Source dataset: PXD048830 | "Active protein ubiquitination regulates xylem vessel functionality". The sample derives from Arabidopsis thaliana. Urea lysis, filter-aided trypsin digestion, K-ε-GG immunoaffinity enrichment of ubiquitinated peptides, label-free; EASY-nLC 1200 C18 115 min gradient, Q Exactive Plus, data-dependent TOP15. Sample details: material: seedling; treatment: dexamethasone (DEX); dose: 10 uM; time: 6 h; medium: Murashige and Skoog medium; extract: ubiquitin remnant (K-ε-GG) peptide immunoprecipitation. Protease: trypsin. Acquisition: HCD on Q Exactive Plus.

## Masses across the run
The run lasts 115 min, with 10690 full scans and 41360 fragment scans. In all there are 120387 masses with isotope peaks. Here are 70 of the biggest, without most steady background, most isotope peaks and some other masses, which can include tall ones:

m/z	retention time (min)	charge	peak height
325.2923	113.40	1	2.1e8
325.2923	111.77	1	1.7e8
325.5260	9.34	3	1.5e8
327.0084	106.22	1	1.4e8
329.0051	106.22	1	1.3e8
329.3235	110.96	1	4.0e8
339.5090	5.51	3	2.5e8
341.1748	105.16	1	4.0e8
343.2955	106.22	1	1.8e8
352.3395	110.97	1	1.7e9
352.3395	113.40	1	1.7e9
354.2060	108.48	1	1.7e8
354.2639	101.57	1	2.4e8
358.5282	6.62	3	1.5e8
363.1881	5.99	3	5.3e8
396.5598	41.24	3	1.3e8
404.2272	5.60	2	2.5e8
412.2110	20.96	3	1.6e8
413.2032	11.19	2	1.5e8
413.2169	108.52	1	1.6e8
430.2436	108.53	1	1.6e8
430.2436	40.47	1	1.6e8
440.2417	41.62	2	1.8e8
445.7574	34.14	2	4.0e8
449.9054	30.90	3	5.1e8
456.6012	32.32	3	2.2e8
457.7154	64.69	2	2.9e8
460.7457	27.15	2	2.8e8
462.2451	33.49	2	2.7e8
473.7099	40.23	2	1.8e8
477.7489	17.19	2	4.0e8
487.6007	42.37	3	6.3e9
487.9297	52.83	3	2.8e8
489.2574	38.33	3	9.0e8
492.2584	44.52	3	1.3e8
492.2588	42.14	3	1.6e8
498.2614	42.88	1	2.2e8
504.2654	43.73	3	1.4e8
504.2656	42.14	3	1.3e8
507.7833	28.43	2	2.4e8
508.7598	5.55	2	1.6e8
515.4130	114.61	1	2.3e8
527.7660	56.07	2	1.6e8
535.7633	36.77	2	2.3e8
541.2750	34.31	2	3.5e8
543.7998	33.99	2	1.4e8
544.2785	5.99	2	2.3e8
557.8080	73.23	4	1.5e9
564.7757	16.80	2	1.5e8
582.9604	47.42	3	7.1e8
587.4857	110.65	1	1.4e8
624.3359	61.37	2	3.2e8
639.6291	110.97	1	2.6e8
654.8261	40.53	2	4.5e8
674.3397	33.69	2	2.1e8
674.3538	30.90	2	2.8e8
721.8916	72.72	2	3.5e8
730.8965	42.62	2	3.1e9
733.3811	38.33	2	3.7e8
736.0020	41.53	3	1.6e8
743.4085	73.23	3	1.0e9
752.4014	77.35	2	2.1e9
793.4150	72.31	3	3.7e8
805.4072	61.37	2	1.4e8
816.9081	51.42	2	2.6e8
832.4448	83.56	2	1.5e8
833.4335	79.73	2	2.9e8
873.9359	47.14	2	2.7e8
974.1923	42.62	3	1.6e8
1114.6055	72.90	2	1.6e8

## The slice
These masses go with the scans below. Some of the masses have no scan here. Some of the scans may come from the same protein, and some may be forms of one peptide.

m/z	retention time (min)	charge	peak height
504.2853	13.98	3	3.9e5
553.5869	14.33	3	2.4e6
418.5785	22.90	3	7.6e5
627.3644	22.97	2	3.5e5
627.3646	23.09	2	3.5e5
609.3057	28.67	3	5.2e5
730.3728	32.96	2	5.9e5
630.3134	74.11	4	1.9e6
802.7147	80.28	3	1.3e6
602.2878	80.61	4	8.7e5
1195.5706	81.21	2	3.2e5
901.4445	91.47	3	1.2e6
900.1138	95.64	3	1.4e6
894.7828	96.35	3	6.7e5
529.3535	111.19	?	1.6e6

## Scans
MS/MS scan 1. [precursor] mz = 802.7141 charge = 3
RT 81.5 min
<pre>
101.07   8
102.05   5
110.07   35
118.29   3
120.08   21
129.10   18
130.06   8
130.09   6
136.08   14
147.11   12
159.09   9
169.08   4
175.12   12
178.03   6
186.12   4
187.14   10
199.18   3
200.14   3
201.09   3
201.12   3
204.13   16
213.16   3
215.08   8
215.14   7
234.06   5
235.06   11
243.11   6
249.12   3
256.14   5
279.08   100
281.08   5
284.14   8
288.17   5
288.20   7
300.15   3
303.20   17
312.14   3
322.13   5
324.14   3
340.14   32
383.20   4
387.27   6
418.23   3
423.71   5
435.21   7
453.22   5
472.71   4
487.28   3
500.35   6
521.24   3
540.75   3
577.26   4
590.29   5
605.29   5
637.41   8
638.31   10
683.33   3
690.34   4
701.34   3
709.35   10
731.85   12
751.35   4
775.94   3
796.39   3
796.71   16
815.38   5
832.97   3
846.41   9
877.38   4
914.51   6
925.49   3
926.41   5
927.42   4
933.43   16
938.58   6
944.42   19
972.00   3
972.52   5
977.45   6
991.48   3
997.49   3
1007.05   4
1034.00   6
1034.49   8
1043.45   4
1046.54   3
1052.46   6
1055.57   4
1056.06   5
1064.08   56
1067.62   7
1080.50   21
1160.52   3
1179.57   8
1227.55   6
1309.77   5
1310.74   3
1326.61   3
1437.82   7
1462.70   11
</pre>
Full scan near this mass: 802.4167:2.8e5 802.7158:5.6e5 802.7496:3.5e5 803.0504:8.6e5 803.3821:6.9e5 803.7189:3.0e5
Matched peaks:
y1 147.11
y2 204.13
y3 303.20
y4 418.23
y6 638.31
y7 709.35
y8 846.41
y8²⁺ 423.71
y9 933.43
y10 1080.50
y10²⁺ 540.75
y11 1179.57
y11²⁺ 590.29
y12²⁺ 683.33
y13 1462.70
y13²⁺ 731.85
y17²⁺ 977.45
y18²⁺ 1034.00
b2 340.14
b3 453.22
b5 701.34
b6 815.38
b7 944.42
b7²⁺ 472.71
b8²⁺ 521.24
b9 1227.55
b10 1326.61
b17²⁺ 1052.46
y1-H2O 129.10
y1-NH3 130.09
y2-H2O 186.12
b2-H2O 322.13
b3-H2O 435.21
b7-H2O 926.41
b17-H2O²⁺ 1043.45
a2 312.14
p-H2O³⁺ 796.71
internal IT-CO 187.14
internal IT 215.14
internal TF 249.12
internal PW-CO 256.14
internal PW 284.14
internal PWV 383.20
imm(E) 102.05
imm(H) 110.07
imm(F) 120.08
imm(Y) 136.08
imm(W) 159.09
Match: HW[Oxidation]ITFNEPWVFSHAGYDVGK
Confidence in the match: tentative
Next best: H[Oxidation]WITFNEPWVFSHAGYDVGK (doubtful)

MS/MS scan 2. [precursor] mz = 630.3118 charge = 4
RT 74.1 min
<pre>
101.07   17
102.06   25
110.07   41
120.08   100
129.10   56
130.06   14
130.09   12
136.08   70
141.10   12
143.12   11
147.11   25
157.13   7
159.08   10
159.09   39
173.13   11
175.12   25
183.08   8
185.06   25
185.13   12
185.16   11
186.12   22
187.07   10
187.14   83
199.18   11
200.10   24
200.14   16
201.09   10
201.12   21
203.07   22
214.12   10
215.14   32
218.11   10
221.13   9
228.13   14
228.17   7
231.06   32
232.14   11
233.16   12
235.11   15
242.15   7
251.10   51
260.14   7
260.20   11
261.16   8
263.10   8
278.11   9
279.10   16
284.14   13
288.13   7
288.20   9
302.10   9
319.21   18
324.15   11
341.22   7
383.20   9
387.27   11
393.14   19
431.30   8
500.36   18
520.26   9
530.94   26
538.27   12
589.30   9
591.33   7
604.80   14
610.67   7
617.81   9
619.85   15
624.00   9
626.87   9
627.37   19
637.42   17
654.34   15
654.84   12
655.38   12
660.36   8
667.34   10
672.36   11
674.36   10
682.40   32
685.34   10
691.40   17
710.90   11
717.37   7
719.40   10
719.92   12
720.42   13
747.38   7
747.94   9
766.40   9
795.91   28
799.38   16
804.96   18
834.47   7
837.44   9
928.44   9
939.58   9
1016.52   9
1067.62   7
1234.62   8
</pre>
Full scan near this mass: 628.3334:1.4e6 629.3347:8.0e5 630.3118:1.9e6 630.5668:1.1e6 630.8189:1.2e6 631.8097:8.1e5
Matched peaks:
y1 147.11
y4 431.30
y7 766.40
y8 837.44
y11²⁺ 604.80
y12²⁺ 654.34
y13²⁺ 747.38
y14²⁺ 795.91
y14³⁺ 530.94
b2 324.15
b4 538.27
b5 685.34
b6 799.38
b7 928.44
y1-H2O 129.10
y1-NH3 130.09
b4-H2O 520.26
b5-H2O 667.34
imm(E) 102.06
imm(H) 110.07
imm(F) 120.08
imm(Y) 136.08
imm(W) 159.09
Match: HWITFNEPWVFSHAGYDVGKK
Confidence in the match: confident
Next best: nothing close

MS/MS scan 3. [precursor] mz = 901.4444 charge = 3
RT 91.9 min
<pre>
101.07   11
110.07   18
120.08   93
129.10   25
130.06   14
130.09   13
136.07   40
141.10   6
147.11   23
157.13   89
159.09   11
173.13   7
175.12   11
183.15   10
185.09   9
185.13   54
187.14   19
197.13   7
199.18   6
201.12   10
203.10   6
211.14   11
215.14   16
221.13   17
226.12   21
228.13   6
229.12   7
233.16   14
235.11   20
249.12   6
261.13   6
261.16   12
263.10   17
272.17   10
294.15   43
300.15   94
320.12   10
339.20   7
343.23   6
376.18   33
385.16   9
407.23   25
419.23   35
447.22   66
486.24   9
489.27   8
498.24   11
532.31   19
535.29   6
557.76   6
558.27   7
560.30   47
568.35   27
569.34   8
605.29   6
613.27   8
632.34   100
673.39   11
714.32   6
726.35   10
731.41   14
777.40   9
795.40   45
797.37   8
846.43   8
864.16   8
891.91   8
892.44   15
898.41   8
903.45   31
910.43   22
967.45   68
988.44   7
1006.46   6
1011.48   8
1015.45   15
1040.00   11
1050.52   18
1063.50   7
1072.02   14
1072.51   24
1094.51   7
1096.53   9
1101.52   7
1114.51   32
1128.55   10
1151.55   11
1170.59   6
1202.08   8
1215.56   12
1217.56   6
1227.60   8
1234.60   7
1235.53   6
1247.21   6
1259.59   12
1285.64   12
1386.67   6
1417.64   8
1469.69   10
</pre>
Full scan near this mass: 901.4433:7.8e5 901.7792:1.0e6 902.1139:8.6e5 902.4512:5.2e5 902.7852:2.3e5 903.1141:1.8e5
Matched peaks:
y1 147.11
y2 294.15
y3 407.23
y4 535.29
y5 632.34
y6 795.40
y7 910.43
y8 967.45
y9 1114.51
y9²⁺ 557.76
y10 1215.56
y12 1417.64
y15²⁺ 891.91
y17²⁺ 1015.45
y18²⁺ 1072.02
y19²⁺ 1128.55
y20²⁺ 1202.08
y21²⁺ 1259.59
b2 185.13
b3 300.15
b4 447.22
b5 560.30
b6 673.39
b11 1285.64
y1-H2O 129.10
y1-NH3 130.09
y3-CH4SO 343.23
y5-CH4SO 568.35
y6-CH4SO 731.41
y7-CH4SO 846.43
y8-CH4SO 903.45
y9-CH4SO 1050.52
y17-H2O²⁺ 1006.46
y18-NH3²⁺ 1063.50
y21-CH4SO²⁺ 1227.60
a2 157.13
a4 419.23
a5 532.31
internal TT-H2O 185.09
internal LD-CO 201.12
internal TT 203.10
internal TF-CO 221.13
internal PQ 226.12
internal LD 229.12
internal FI-CO 233.16
internal DF-CO 235.11
internal TF 249.12
internal IM[Oxidation] 261.13
internal FI 261.16
internal DF 263.10
internal FGD 320.12
internal PQI 339.20
internal LDF 376.18
internal GW[Trp->Kynurenin]H 385.16
internal PQIM[Oxidation] 486.24
internal LDFI 489.27
internal LGW[Trp->Kynurenin]H 498.24
imm(Q) 101.07
imm(H) 110.07
imm(F) 120.08
imm(Y) 136.07
imm(W) 159.09
y9²⁺ 13C 558.27
y18²⁺ 13C 1072.51
Match: ALDFILGW[Trp->Kynurenin]HLDTTTFGDYPQIM[Oxidation]K
Confidence in the match: fairly confident
Next best: nothing close

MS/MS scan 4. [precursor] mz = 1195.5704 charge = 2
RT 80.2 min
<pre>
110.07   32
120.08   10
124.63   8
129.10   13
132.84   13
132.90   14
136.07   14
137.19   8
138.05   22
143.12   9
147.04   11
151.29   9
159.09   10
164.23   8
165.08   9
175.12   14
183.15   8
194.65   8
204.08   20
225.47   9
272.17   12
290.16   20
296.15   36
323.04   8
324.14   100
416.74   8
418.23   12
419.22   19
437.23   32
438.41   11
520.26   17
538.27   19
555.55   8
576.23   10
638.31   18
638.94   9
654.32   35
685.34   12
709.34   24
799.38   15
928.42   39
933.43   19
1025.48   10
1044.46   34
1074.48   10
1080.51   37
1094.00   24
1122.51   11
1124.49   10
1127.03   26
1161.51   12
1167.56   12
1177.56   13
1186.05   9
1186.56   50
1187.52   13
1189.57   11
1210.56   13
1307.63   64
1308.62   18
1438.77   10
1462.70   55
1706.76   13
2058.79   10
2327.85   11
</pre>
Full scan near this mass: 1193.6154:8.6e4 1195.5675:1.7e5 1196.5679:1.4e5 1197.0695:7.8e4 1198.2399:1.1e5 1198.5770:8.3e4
Against scan 2, the neutral mass is about 128.09 Da lighter. Recurring here: scan 2's b2, b4, b5, b6 and b7. Shifted by that mass: scan 2's y7 to 638.31 (y6 here), y8 to 709.34 (y7 here).
Matched peaks:
y4 418.23
y6 638.31
y7 709.34
y9 933.43
y10 1080.51
y13 1462.70
y19²⁺ 1127.03
b2 324.14
b3 437.23
b4 538.27
b5 685.34
b6 799.38
b7 928.42
b8 1025.48
b17²⁺ 1044.46
b18²⁺ 1094.00
b19²⁺ 1122.51
y1-H2O 129.10
b3-H2O 419.22
b4-H2O 520.26
a2 296.15
p-H2O²⁺ 1186.56
imm(H) 110.07
imm(F) 120.08
imm(Y) 136.07
imm(W) 159.09
Match: HWITFNEPWVFSHAGYDVGK
Confidence in the match: confident
Next best: nothing close

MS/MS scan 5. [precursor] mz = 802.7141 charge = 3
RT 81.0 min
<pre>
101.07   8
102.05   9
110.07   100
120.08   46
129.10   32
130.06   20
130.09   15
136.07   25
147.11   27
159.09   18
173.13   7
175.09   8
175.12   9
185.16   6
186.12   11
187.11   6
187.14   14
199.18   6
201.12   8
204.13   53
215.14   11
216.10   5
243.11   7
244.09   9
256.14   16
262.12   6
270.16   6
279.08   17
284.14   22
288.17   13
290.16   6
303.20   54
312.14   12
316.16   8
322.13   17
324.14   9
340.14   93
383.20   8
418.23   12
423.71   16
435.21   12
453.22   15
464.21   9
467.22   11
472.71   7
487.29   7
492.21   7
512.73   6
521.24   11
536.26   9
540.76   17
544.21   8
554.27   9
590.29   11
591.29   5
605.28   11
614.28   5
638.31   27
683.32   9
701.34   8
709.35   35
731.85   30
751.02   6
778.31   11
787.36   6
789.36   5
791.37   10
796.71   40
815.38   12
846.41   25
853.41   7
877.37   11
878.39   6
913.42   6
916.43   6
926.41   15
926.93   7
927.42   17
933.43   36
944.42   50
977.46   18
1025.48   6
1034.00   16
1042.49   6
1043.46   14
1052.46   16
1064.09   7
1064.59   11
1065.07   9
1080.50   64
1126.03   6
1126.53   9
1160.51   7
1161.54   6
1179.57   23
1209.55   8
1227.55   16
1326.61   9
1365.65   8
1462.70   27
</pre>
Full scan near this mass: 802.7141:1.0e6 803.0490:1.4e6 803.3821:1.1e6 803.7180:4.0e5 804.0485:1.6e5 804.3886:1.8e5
Against scan 4, this peptide measures about 15.99 Da heavier. Shared peaks include scan 4's y4, y6, y7, y9, y10 and y13. Moved by the same mass: scan 4's b2 to 340.14, b3 to 453.22, b4 to 554.27, b5 to 701.34, b6 to 815.38.
Matched peaks:
y1 147.11
y2 204.13
y3 303.20
y4 418.23
y6 638.31
y7 709.35
y8 846.41
y8²⁺ 423.71
y9 933.43
y9²⁺ 467.22
y10 1080.50
y10²⁺ 540.76
y11 1179.57
y11²⁺ 590.29
y12 1365.65
y12²⁺ 683.32
y13 1462.70
y13²⁺ 731.85
y16²⁺ 926.93
y17²⁺ 977.46
y18²⁺ 1034.00
b2 340.14
b3 453.22
b4 554.27
b5 701.34
b6 815.38
b7 944.42
b7²⁺ 472.71
b8²⁺ 521.24
b9 1227.55
b9²⁺ 614.28
b10 1326.61
b15²⁺ 913.42
b17²⁺ 1052.46
y1-H2O 129.10
y1-NH3 130.09
y2-H2O 186.12
y2-NH3 187.11
y14-H2O²⁺ 787.36
y18-NH3²⁺ 1025.48
y19-H2O²⁺ 1126.03
b2-H2O 322.13
b3-H2O 435.21
b4-H2O 536.26
b7-H2O 926.41
b9-H2O 1209.55
b17-H2O²⁺ 1043.46
a2 312.14
a7 916.43
p-H2O³⁺ 796.71
internal IT-CO 187.14
internal IT 215.14
internal NE-CO 216.10
internal NE 244.09
internal PW-CO 256.14
internal FN 262.12
internal PW 284.14
internal W[Oxidation]I-CO 288.17
internal W[Oxidation]I 316.16
internal PWV 383.20
internal TFNE 492.21
imm(E) 102.05
imm(H) 110.07
imm(F) 120.08
imm(Y) 136.07
imm(W) 159.09
b7-H2O 13C 927.42
y19-H2O²⁺ 13C 1126.53
Match: HW[Oxidation]ITFNEPWVFSHAGYDVGK
Confidence in the match: tentative
Next best: H[Oxidation]WITFNEPWVFSHAGYDVGK (doubtful)

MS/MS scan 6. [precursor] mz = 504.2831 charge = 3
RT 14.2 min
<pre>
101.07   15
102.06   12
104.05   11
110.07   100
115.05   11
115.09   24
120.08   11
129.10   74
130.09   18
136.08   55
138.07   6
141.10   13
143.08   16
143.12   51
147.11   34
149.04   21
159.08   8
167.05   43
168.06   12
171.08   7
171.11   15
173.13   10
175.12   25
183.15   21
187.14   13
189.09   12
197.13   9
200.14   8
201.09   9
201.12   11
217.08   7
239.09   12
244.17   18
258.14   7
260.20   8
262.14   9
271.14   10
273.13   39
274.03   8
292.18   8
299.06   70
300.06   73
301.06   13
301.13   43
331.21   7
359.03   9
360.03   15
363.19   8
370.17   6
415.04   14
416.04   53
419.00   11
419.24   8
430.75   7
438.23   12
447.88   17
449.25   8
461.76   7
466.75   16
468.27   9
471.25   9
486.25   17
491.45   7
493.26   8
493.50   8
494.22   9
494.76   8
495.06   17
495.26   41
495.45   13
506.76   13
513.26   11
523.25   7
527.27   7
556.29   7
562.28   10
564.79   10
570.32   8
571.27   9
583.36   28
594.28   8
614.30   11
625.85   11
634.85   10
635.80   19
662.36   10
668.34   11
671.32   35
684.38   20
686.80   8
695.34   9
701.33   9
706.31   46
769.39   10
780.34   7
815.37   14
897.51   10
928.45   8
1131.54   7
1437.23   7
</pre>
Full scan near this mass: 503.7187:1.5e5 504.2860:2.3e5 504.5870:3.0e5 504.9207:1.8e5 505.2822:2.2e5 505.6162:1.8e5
Matched peaks:
y1 147.11
y2 244.17
y5 583.36
y5²⁺ 292.18
y8 897.51
y9²⁺ 570.32
y10²⁺ 634.85
y11²⁺ 684.38
b2 143.08
y1-H2O 129.10
y1-NH3 130.09
y10-H2O²⁺ 625.85
a2 115.09
imm(E) 102.06
Match: AAVEK[GG]SLNPNKPK selected as M+1
Confidence in the match: fairly confident
Next best: nothing close

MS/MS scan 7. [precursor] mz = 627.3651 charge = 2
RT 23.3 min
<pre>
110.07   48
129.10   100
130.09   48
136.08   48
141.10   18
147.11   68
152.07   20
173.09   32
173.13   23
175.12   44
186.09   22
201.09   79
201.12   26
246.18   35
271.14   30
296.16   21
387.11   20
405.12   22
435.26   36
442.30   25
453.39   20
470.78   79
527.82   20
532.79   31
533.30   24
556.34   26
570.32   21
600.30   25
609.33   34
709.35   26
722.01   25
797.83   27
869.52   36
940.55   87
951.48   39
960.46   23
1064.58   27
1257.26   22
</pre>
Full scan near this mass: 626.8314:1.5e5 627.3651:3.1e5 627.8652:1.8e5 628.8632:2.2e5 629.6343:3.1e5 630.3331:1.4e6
Matched peaks:
y1 147.11
y2 246.18
y4 442.30
y5 556.34
y7 869.52
y7²⁺ 435.26
y8 940.55
y8²⁺ 470.78
b2 201.09
y1-H2O 129.10
y1-NH3 130.09
b3-H2O 296.16
b5-H2O 609.33
a2 173.09
internal AN 186.09
Match: EAIAK[GG]ANPVVK
Confidence in the match: confident
Next best: nothing close

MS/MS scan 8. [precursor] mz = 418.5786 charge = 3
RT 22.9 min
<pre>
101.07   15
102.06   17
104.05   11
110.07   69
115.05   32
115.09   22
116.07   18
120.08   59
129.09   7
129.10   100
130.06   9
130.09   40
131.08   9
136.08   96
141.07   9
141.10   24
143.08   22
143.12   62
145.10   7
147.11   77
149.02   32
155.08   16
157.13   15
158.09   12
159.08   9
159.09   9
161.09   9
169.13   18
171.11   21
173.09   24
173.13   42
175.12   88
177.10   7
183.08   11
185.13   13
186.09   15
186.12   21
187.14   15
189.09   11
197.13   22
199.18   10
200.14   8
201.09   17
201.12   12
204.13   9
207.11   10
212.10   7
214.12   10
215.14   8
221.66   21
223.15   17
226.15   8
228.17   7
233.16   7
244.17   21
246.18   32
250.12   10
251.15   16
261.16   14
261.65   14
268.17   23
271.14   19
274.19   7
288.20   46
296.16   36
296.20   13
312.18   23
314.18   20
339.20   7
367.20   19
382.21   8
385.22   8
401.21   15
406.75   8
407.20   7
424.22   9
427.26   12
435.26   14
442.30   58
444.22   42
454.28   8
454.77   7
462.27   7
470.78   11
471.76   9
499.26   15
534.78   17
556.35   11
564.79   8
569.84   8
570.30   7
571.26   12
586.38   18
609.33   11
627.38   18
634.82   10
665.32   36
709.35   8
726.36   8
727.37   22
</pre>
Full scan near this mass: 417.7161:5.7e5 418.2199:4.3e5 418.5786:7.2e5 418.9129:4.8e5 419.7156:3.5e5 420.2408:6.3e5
The same neutral mass as scan 7, in a different charge state and at about the same time. Shared peaks include scan 7's b2, y1, y2, y4, y5, y7²⁺ and y8²⁺.
Matched peaks:
y1 147.11
y2 246.18
y3²⁺ 173.13
y4 442.30
y4²⁺ 221.66
y5 556.35
y6 627.38
y7²⁺ 435.26
y8²⁺ 470.78
b2 201.09
b5²⁺ 314.18
y1-H2O 129.10
y1-NH3 130.09
y2-H2O 228.17
y8-NH3²⁺ 462.27
b2-H2O 183.08
b3-H2O 296.16
b4-H2O 367.20
b5-H2O 609.33
a1 102.06
a2 173.09
internal PVV 296.20
internal ANPV 382.21
internal AK[GG]A 385.22
internal IAK[GG] 427.26
internal AK[GG]AN 499.26
Match: EAIAK[GG]ANPVVK
Confidence in the match: confident
Next best: nothing close

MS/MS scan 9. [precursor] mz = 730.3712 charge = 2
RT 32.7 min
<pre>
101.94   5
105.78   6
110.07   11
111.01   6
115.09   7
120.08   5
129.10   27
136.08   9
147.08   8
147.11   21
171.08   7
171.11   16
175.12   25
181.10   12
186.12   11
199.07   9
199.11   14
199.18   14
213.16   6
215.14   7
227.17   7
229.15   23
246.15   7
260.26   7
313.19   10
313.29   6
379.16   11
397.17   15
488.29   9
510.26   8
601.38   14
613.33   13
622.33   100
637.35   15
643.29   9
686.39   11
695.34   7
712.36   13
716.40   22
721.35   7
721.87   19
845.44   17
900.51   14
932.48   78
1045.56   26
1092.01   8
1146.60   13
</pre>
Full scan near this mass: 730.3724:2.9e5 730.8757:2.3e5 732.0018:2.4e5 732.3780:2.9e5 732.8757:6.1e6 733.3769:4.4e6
Matched peaks:
y1 175.12
y2 246.15
y3 488.29
y4 601.38
y5 716.40
y6 845.44
y7 932.48
y8 1045.56
y9 1146.60
y10²⁺ 622.33
y10-H2O²⁺ 613.33
b2-H2O 199.07
b4-H2O 397.17
b5-H2O 510.26
p-NH3²⁺ 721.87
internal PT-CO 171.11
internal PT-H2O 181.10
internal PT 199.11
internal TL 215.14
internal PTLSED 643.29
Match: ESPTLSEDIK[GG]AR
Confidence in the match: confident
Next best: nothing close

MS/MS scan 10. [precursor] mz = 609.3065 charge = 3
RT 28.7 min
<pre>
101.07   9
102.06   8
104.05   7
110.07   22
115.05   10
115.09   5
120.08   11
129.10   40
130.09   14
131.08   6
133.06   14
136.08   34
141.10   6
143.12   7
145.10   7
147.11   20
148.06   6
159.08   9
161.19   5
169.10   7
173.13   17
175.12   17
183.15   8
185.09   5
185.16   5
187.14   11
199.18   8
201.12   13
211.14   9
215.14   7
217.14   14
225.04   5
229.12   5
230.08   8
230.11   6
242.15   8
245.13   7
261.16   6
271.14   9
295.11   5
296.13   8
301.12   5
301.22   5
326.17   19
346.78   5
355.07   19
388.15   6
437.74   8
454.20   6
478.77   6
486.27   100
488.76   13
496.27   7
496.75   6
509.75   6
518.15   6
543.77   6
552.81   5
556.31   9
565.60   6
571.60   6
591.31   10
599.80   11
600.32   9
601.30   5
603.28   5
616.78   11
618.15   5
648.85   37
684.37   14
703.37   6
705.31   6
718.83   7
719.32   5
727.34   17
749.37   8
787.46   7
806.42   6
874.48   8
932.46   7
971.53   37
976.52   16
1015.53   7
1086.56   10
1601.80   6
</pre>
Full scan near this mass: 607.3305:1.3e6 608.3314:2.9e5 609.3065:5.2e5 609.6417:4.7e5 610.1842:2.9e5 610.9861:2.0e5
Matched peaks:
y1 175.12
y7 874.48
y7²⁺ 437.74
y8 971.53
y8²⁺ 486.27
y9 1086.56
y9²⁺ 543.77
y10²⁺ 600.32
y11²⁺ 648.85
y12²⁺ 684.37
b2 115.05
b3 230.08
b5 388.15
y10-H2O²⁺ 591.31
internal SAA 230.11
internal PLD 326.17
Match: GGDSAAAPLDPPK[GG]STATR
Confidence in the match: confident
Next best: nothing close

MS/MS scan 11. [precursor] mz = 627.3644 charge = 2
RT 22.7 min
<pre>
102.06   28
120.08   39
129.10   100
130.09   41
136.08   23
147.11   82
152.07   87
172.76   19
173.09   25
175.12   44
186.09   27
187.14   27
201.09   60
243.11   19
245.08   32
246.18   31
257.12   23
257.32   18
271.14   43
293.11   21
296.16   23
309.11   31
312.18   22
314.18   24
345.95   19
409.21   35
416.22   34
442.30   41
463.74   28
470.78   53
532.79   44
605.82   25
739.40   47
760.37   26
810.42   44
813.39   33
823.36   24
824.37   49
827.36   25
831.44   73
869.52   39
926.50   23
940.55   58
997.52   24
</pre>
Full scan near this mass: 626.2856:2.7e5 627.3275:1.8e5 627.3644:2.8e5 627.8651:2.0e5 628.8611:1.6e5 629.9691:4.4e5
Same neutral mass as scan 8, in a different charge state and at about the same time. Recurring here: scan 8's b2, y1, y2, y4 and y8²⁺.
Matched peaks:
y1 147.11
y2 246.18
y4 442.30
y7 869.52
y8 940.55
y8²⁺ 470.78
b2 201.09
b3 314.18
y1-H2O 129.10
y1-NH3 130.09
b3-H2O 296.16
a1 102.06
a2 173.09
Match: EAIAK[GG]ANPVVK
Confidence in the match: confident
Next best: nothing close

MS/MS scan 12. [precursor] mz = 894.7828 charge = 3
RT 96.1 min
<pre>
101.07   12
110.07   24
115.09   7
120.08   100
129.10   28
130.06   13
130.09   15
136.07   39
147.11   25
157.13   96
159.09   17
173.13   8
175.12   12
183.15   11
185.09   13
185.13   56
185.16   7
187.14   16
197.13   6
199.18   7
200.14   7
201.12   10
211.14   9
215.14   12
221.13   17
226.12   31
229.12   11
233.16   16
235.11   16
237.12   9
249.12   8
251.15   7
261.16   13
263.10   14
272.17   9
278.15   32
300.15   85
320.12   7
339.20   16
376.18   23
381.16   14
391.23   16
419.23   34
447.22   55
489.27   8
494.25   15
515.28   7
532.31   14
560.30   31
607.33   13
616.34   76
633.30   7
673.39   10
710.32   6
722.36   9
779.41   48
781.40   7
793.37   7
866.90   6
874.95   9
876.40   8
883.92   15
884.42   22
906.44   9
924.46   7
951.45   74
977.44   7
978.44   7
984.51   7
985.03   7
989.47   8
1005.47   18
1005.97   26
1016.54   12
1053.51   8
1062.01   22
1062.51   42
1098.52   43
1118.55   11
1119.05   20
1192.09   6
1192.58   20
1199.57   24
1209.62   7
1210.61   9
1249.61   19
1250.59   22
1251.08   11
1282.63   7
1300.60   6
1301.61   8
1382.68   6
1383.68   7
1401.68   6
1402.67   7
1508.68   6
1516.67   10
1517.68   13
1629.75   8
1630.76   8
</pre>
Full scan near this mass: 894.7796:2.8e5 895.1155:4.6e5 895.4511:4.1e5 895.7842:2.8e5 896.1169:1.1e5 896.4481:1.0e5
Relative to scan 3, this peptide measures about 19.98 Da lighter. Recurring here: that scan's b2, b3, b4, b5, b6 and y1. Moved by the same mass, divided by the ion's charge: that scan's y17²⁺ to 1005.47, y18²⁺ to 1062.01, y19²⁺ to 1118.55, y20²⁺ to 1192.09.
Matched peaks:
y1 147.11
y2 278.15
y3 391.23
y5 616.34
y6 779.41
y8 951.45
y9 1098.52
y10 1199.57
y15²⁺ 883.92
y17²⁺ 1005.47
y18²⁺ 1062.01
y19²⁺ 1118.55
y20²⁺ 1192.09
b2 185.13
b3 300.15
b4 447.22
b5 560.30
b6 673.39
y1-H2O 129.10
y1-NH3 130.09
a2 157.13
a4 419.23
a5 532.31
internal LD-CO 201.12
internal TF-CO 221.13
internal PQ 226.12
internal LD 229.12
internal FI-CO 233.16
internal DF-CO 235.11
internal TF 249.12
internal HL 251.15
internal FI 261.16
internal DF 263.10
internal FGD 320.12
internal PQI 339.20
internal LDF 376.18
internal GWH 381.16
internal LDFI 489.27
internal LGWH 494.25
imm(Q) 101.07
imm(H) 110.07
imm(F) 120.08
imm(Y) 136.07
imm(W) 159.09
y15²⁺ 13C 884.42
y17²⁺ 13C 1005.97
y18²⁺ 13C 1062.51
y19²⁺ 13C 1119.05
Match: ALDFILGWHLDTTTFGDYPQIMK
Confidence in the match: confident
Next best: nothing close

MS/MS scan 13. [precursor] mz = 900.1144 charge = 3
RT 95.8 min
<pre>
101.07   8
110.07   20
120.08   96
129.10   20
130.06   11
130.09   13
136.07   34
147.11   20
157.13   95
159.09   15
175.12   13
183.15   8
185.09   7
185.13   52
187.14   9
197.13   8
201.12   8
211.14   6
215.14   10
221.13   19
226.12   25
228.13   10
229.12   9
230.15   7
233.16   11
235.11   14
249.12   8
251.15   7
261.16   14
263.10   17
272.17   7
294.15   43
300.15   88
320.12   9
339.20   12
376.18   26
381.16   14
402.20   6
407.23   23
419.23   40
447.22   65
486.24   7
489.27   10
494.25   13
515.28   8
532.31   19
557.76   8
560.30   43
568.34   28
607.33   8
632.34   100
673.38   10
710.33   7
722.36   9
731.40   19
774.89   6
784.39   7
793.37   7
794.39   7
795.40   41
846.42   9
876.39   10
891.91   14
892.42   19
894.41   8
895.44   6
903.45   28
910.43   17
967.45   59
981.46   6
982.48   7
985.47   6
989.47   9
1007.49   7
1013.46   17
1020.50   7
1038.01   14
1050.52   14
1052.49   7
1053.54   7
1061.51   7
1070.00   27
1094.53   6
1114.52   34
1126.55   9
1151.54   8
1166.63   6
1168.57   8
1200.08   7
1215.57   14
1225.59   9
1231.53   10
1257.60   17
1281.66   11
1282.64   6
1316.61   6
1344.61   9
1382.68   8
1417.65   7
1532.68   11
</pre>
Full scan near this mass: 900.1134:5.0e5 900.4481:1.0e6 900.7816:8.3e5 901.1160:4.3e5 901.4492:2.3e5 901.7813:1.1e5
Relative to scan 3, the neutral mass is about 3.99 Da lighter. The peaks in common include that scan's y6, y7, y8, y9, y9²⁺, y10, y12 and y15²⁺. Shifted by that mass, divided by the ion's charge: scan 3's b11 to 1281.66, y17²⁺ to 1013.46, y18²⁺ to 1070.00, y19²⁺ to 1126.55, y20²⁺ to 1200.08.
Matched peaks:
y1 147.11
y2 294.15
y3 407.23
y5 632.34
y6 795.40
y7 910.43
y8 967.45
y9 1114.52
y9²⁺ 557.76
y10 1215.57
y11 1316.61
y12 1417.65
y13 1532.68
y15²⁺ 891.91
y17²⁺ 1013.46
y18²⁺ 1070.00
y19²⁺ 1126.55
y20²⁺ 1200.08
y21²⁺ 1257.60
b2 185.13
b3 300.15
b4 447.22
b5 560.30
b6 673.38
b9 1053.54
b10 1166.63
b11 1281.66
y1-H2O 129.10
y1-NH3 130.09
y2-CH4SO 230.15
y5-CH4SO 568.34
y6-CH4SO 731.40
y7-H2O 892.42
y8-CH4SO 903.45
y9-CH4SO 1050.52
y17-CH4SO²⁺ 981.46
y18-CH4SO²⁺ 1038.01
y21-CH4SO²⁺ 1225.59
a2 157.13
a4 419.23
a5 532.31
internal LD-CO 201.12
internal TF-CO 221.13
internal PQ 226.12
internal LD 229.12
internal FI-CO 233.16
internal DF-CO 235.11
internal TF 249.12
internal HL 251.15
internal FI 261.16
internal DF 263.10
internal FGD 320.12
internal PQI 339.20
internal LDF 376.18
internal GWH 381.16
internal PQIM[Oxidation] 486.24
internal LDFI 489.27
internal LGWH 494.25
imm(Q) 101.07
imm(H) 110.07
imm(F) 120.08
imm(Y) 136.07
imm(W) 159.09
Match: ALDFILGWHLDTTTFGDYPQIM[Oxidation]K
Confidence in the match: confident
Next best: nothing close

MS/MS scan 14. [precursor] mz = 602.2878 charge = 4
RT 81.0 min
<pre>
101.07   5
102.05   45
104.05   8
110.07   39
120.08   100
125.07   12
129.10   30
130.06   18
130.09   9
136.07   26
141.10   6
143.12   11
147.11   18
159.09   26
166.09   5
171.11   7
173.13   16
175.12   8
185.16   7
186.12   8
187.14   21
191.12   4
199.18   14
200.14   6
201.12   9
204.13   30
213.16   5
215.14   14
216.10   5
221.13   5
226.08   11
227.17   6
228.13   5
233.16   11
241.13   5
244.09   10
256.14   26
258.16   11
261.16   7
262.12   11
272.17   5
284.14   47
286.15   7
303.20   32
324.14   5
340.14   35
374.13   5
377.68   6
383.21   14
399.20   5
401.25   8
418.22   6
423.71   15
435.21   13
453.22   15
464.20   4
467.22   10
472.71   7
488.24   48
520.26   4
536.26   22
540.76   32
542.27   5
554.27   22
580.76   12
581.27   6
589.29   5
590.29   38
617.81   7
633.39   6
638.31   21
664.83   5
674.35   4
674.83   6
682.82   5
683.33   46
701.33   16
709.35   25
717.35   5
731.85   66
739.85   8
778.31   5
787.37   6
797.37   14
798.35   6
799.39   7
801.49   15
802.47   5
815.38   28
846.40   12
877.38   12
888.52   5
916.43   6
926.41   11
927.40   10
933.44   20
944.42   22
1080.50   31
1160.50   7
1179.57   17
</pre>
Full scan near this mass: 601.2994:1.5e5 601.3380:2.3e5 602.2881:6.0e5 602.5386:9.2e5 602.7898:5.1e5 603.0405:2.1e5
Against scan 4, the neutral mass is about 16.00 Da heavier. Recurring here: scan 4's y4, y6, y7, y9 and y10. Shifted by that mass: that scan's b2 to 340.14, b3 to 453.22, b4 to 554.27, b5 to 701.33, b6 to 815.38.
Matched peaks:
y1 147.11
y2 204.13
y3 303.20
y4 418.22
y6 638.31
y7 709.35
y8 846.40
y8²⁺ 423.71
y9 933.44
y9²⁺ 467.22
y10 1080.50
y10²⁺ 540.76
y11 1179.57
y11²⁺ 590.29
y12²⁺ 683.33
y13²⁺ 731.85
y13³⁺ 488.24
b2 340.14
b3 453.22
b4 554.27
b5 701.33
b6 815.38
b7 944.42
b7²⁺ 472.71
y1-H2O 129.10
y1-NH3 130.09
y2-H2O 186.12
y14-H2O²⁺ 787.37
b3-H2O 435.21
b4-H2O 536.26
b6-H2O 797.37
b6-NH3 798.35
b7-H2O 926.41
b7-NH3 927.40
b7-NH3²⁺ 464.20
a7 916.43
internal IT-CO 187.14
internal IT 215.14
internal NE-CO 216.10
internal NE-H2O 226.08
internal NE 244.09
internal PW-CO 256.14
internal FN 262.12
internal PW 284.14
internal WV 286.15
internal PWV 383.21
imm(E) 102.05
imm(H) 110.07
imm(F) 120.08
imm(Y) 136.07
imm(W) 159.09
Match: HW[Oxidation]ITFNEPWVFSHAGYDVGK
Confidence in the match: tentative
Next best: H[Oxidation]WITFNEPWVFSHAGYDVGK (doubtful)

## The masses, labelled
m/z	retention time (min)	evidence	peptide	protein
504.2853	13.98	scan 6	AAVEK[GG]SLNPNKPK selected as M+1	SAP1
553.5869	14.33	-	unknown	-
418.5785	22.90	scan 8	EAIAK[GG]ANPVVK	SAP1 (or a close relative)
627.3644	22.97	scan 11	EAIAK[GG]ANPVVK	SAP1 (or a close relative)
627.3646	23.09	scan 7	EAIAK[GG]ANPVVK	SAP1 (or a close relative)
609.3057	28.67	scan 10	GGDSAAAPLDPPK[GG]STATR	SAP1
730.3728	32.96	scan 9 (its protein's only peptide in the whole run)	ESPTLSEDIK[GG]AR	non-specific serine/threonine protein kinase (A0A1P8AVN7) (rests on one peptide)
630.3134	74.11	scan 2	HWITFNEPWVFSHAGYDVGKK	BGLU23
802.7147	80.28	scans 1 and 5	HW[Oxidation]ITFNEPWVFSHAGYDVGK (uncertain)	BGLU23, if the peptide is right
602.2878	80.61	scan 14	HW[Oxidation]ITFNEPWVFSHAGYDVGK (uncertain)	BGLU23, if the peptide is right
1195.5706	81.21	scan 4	HWITFNEPWVFSHAGYDVGK	BGLU23
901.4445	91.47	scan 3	ALDFILGW[Trp->Kynurenin]HLDTTTFGDYPQIM[Oxidation]K	BGLU23
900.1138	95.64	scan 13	ALDFILGWHLDTTTFGDYPQIM[Oxidation]K	BGLU23
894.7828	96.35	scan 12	ALDFILGWHLDTTTFGDYPQIMK	BGLU23
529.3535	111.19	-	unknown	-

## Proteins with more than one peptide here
- Scans 2, 3, 4, 12 and 13: 3 peptides of Beta-glucosidase 23 (BGLU23, Q9SR37). These scans cover residues 197-217 and 294-316 of its 524 residues. Scans 1, 5 and 14 may belong here too.
- Scans 6, 7, 8, 10 and 11: 3 peptides of Zinc finger A20 and AN1 domain-containing stress-associated protein 1 (SAP1, Q6NNI8). These scans cover residues 54-66, 91-108 and 151-161 of its 168 residues. 1 of the peptides could also come from a close relative.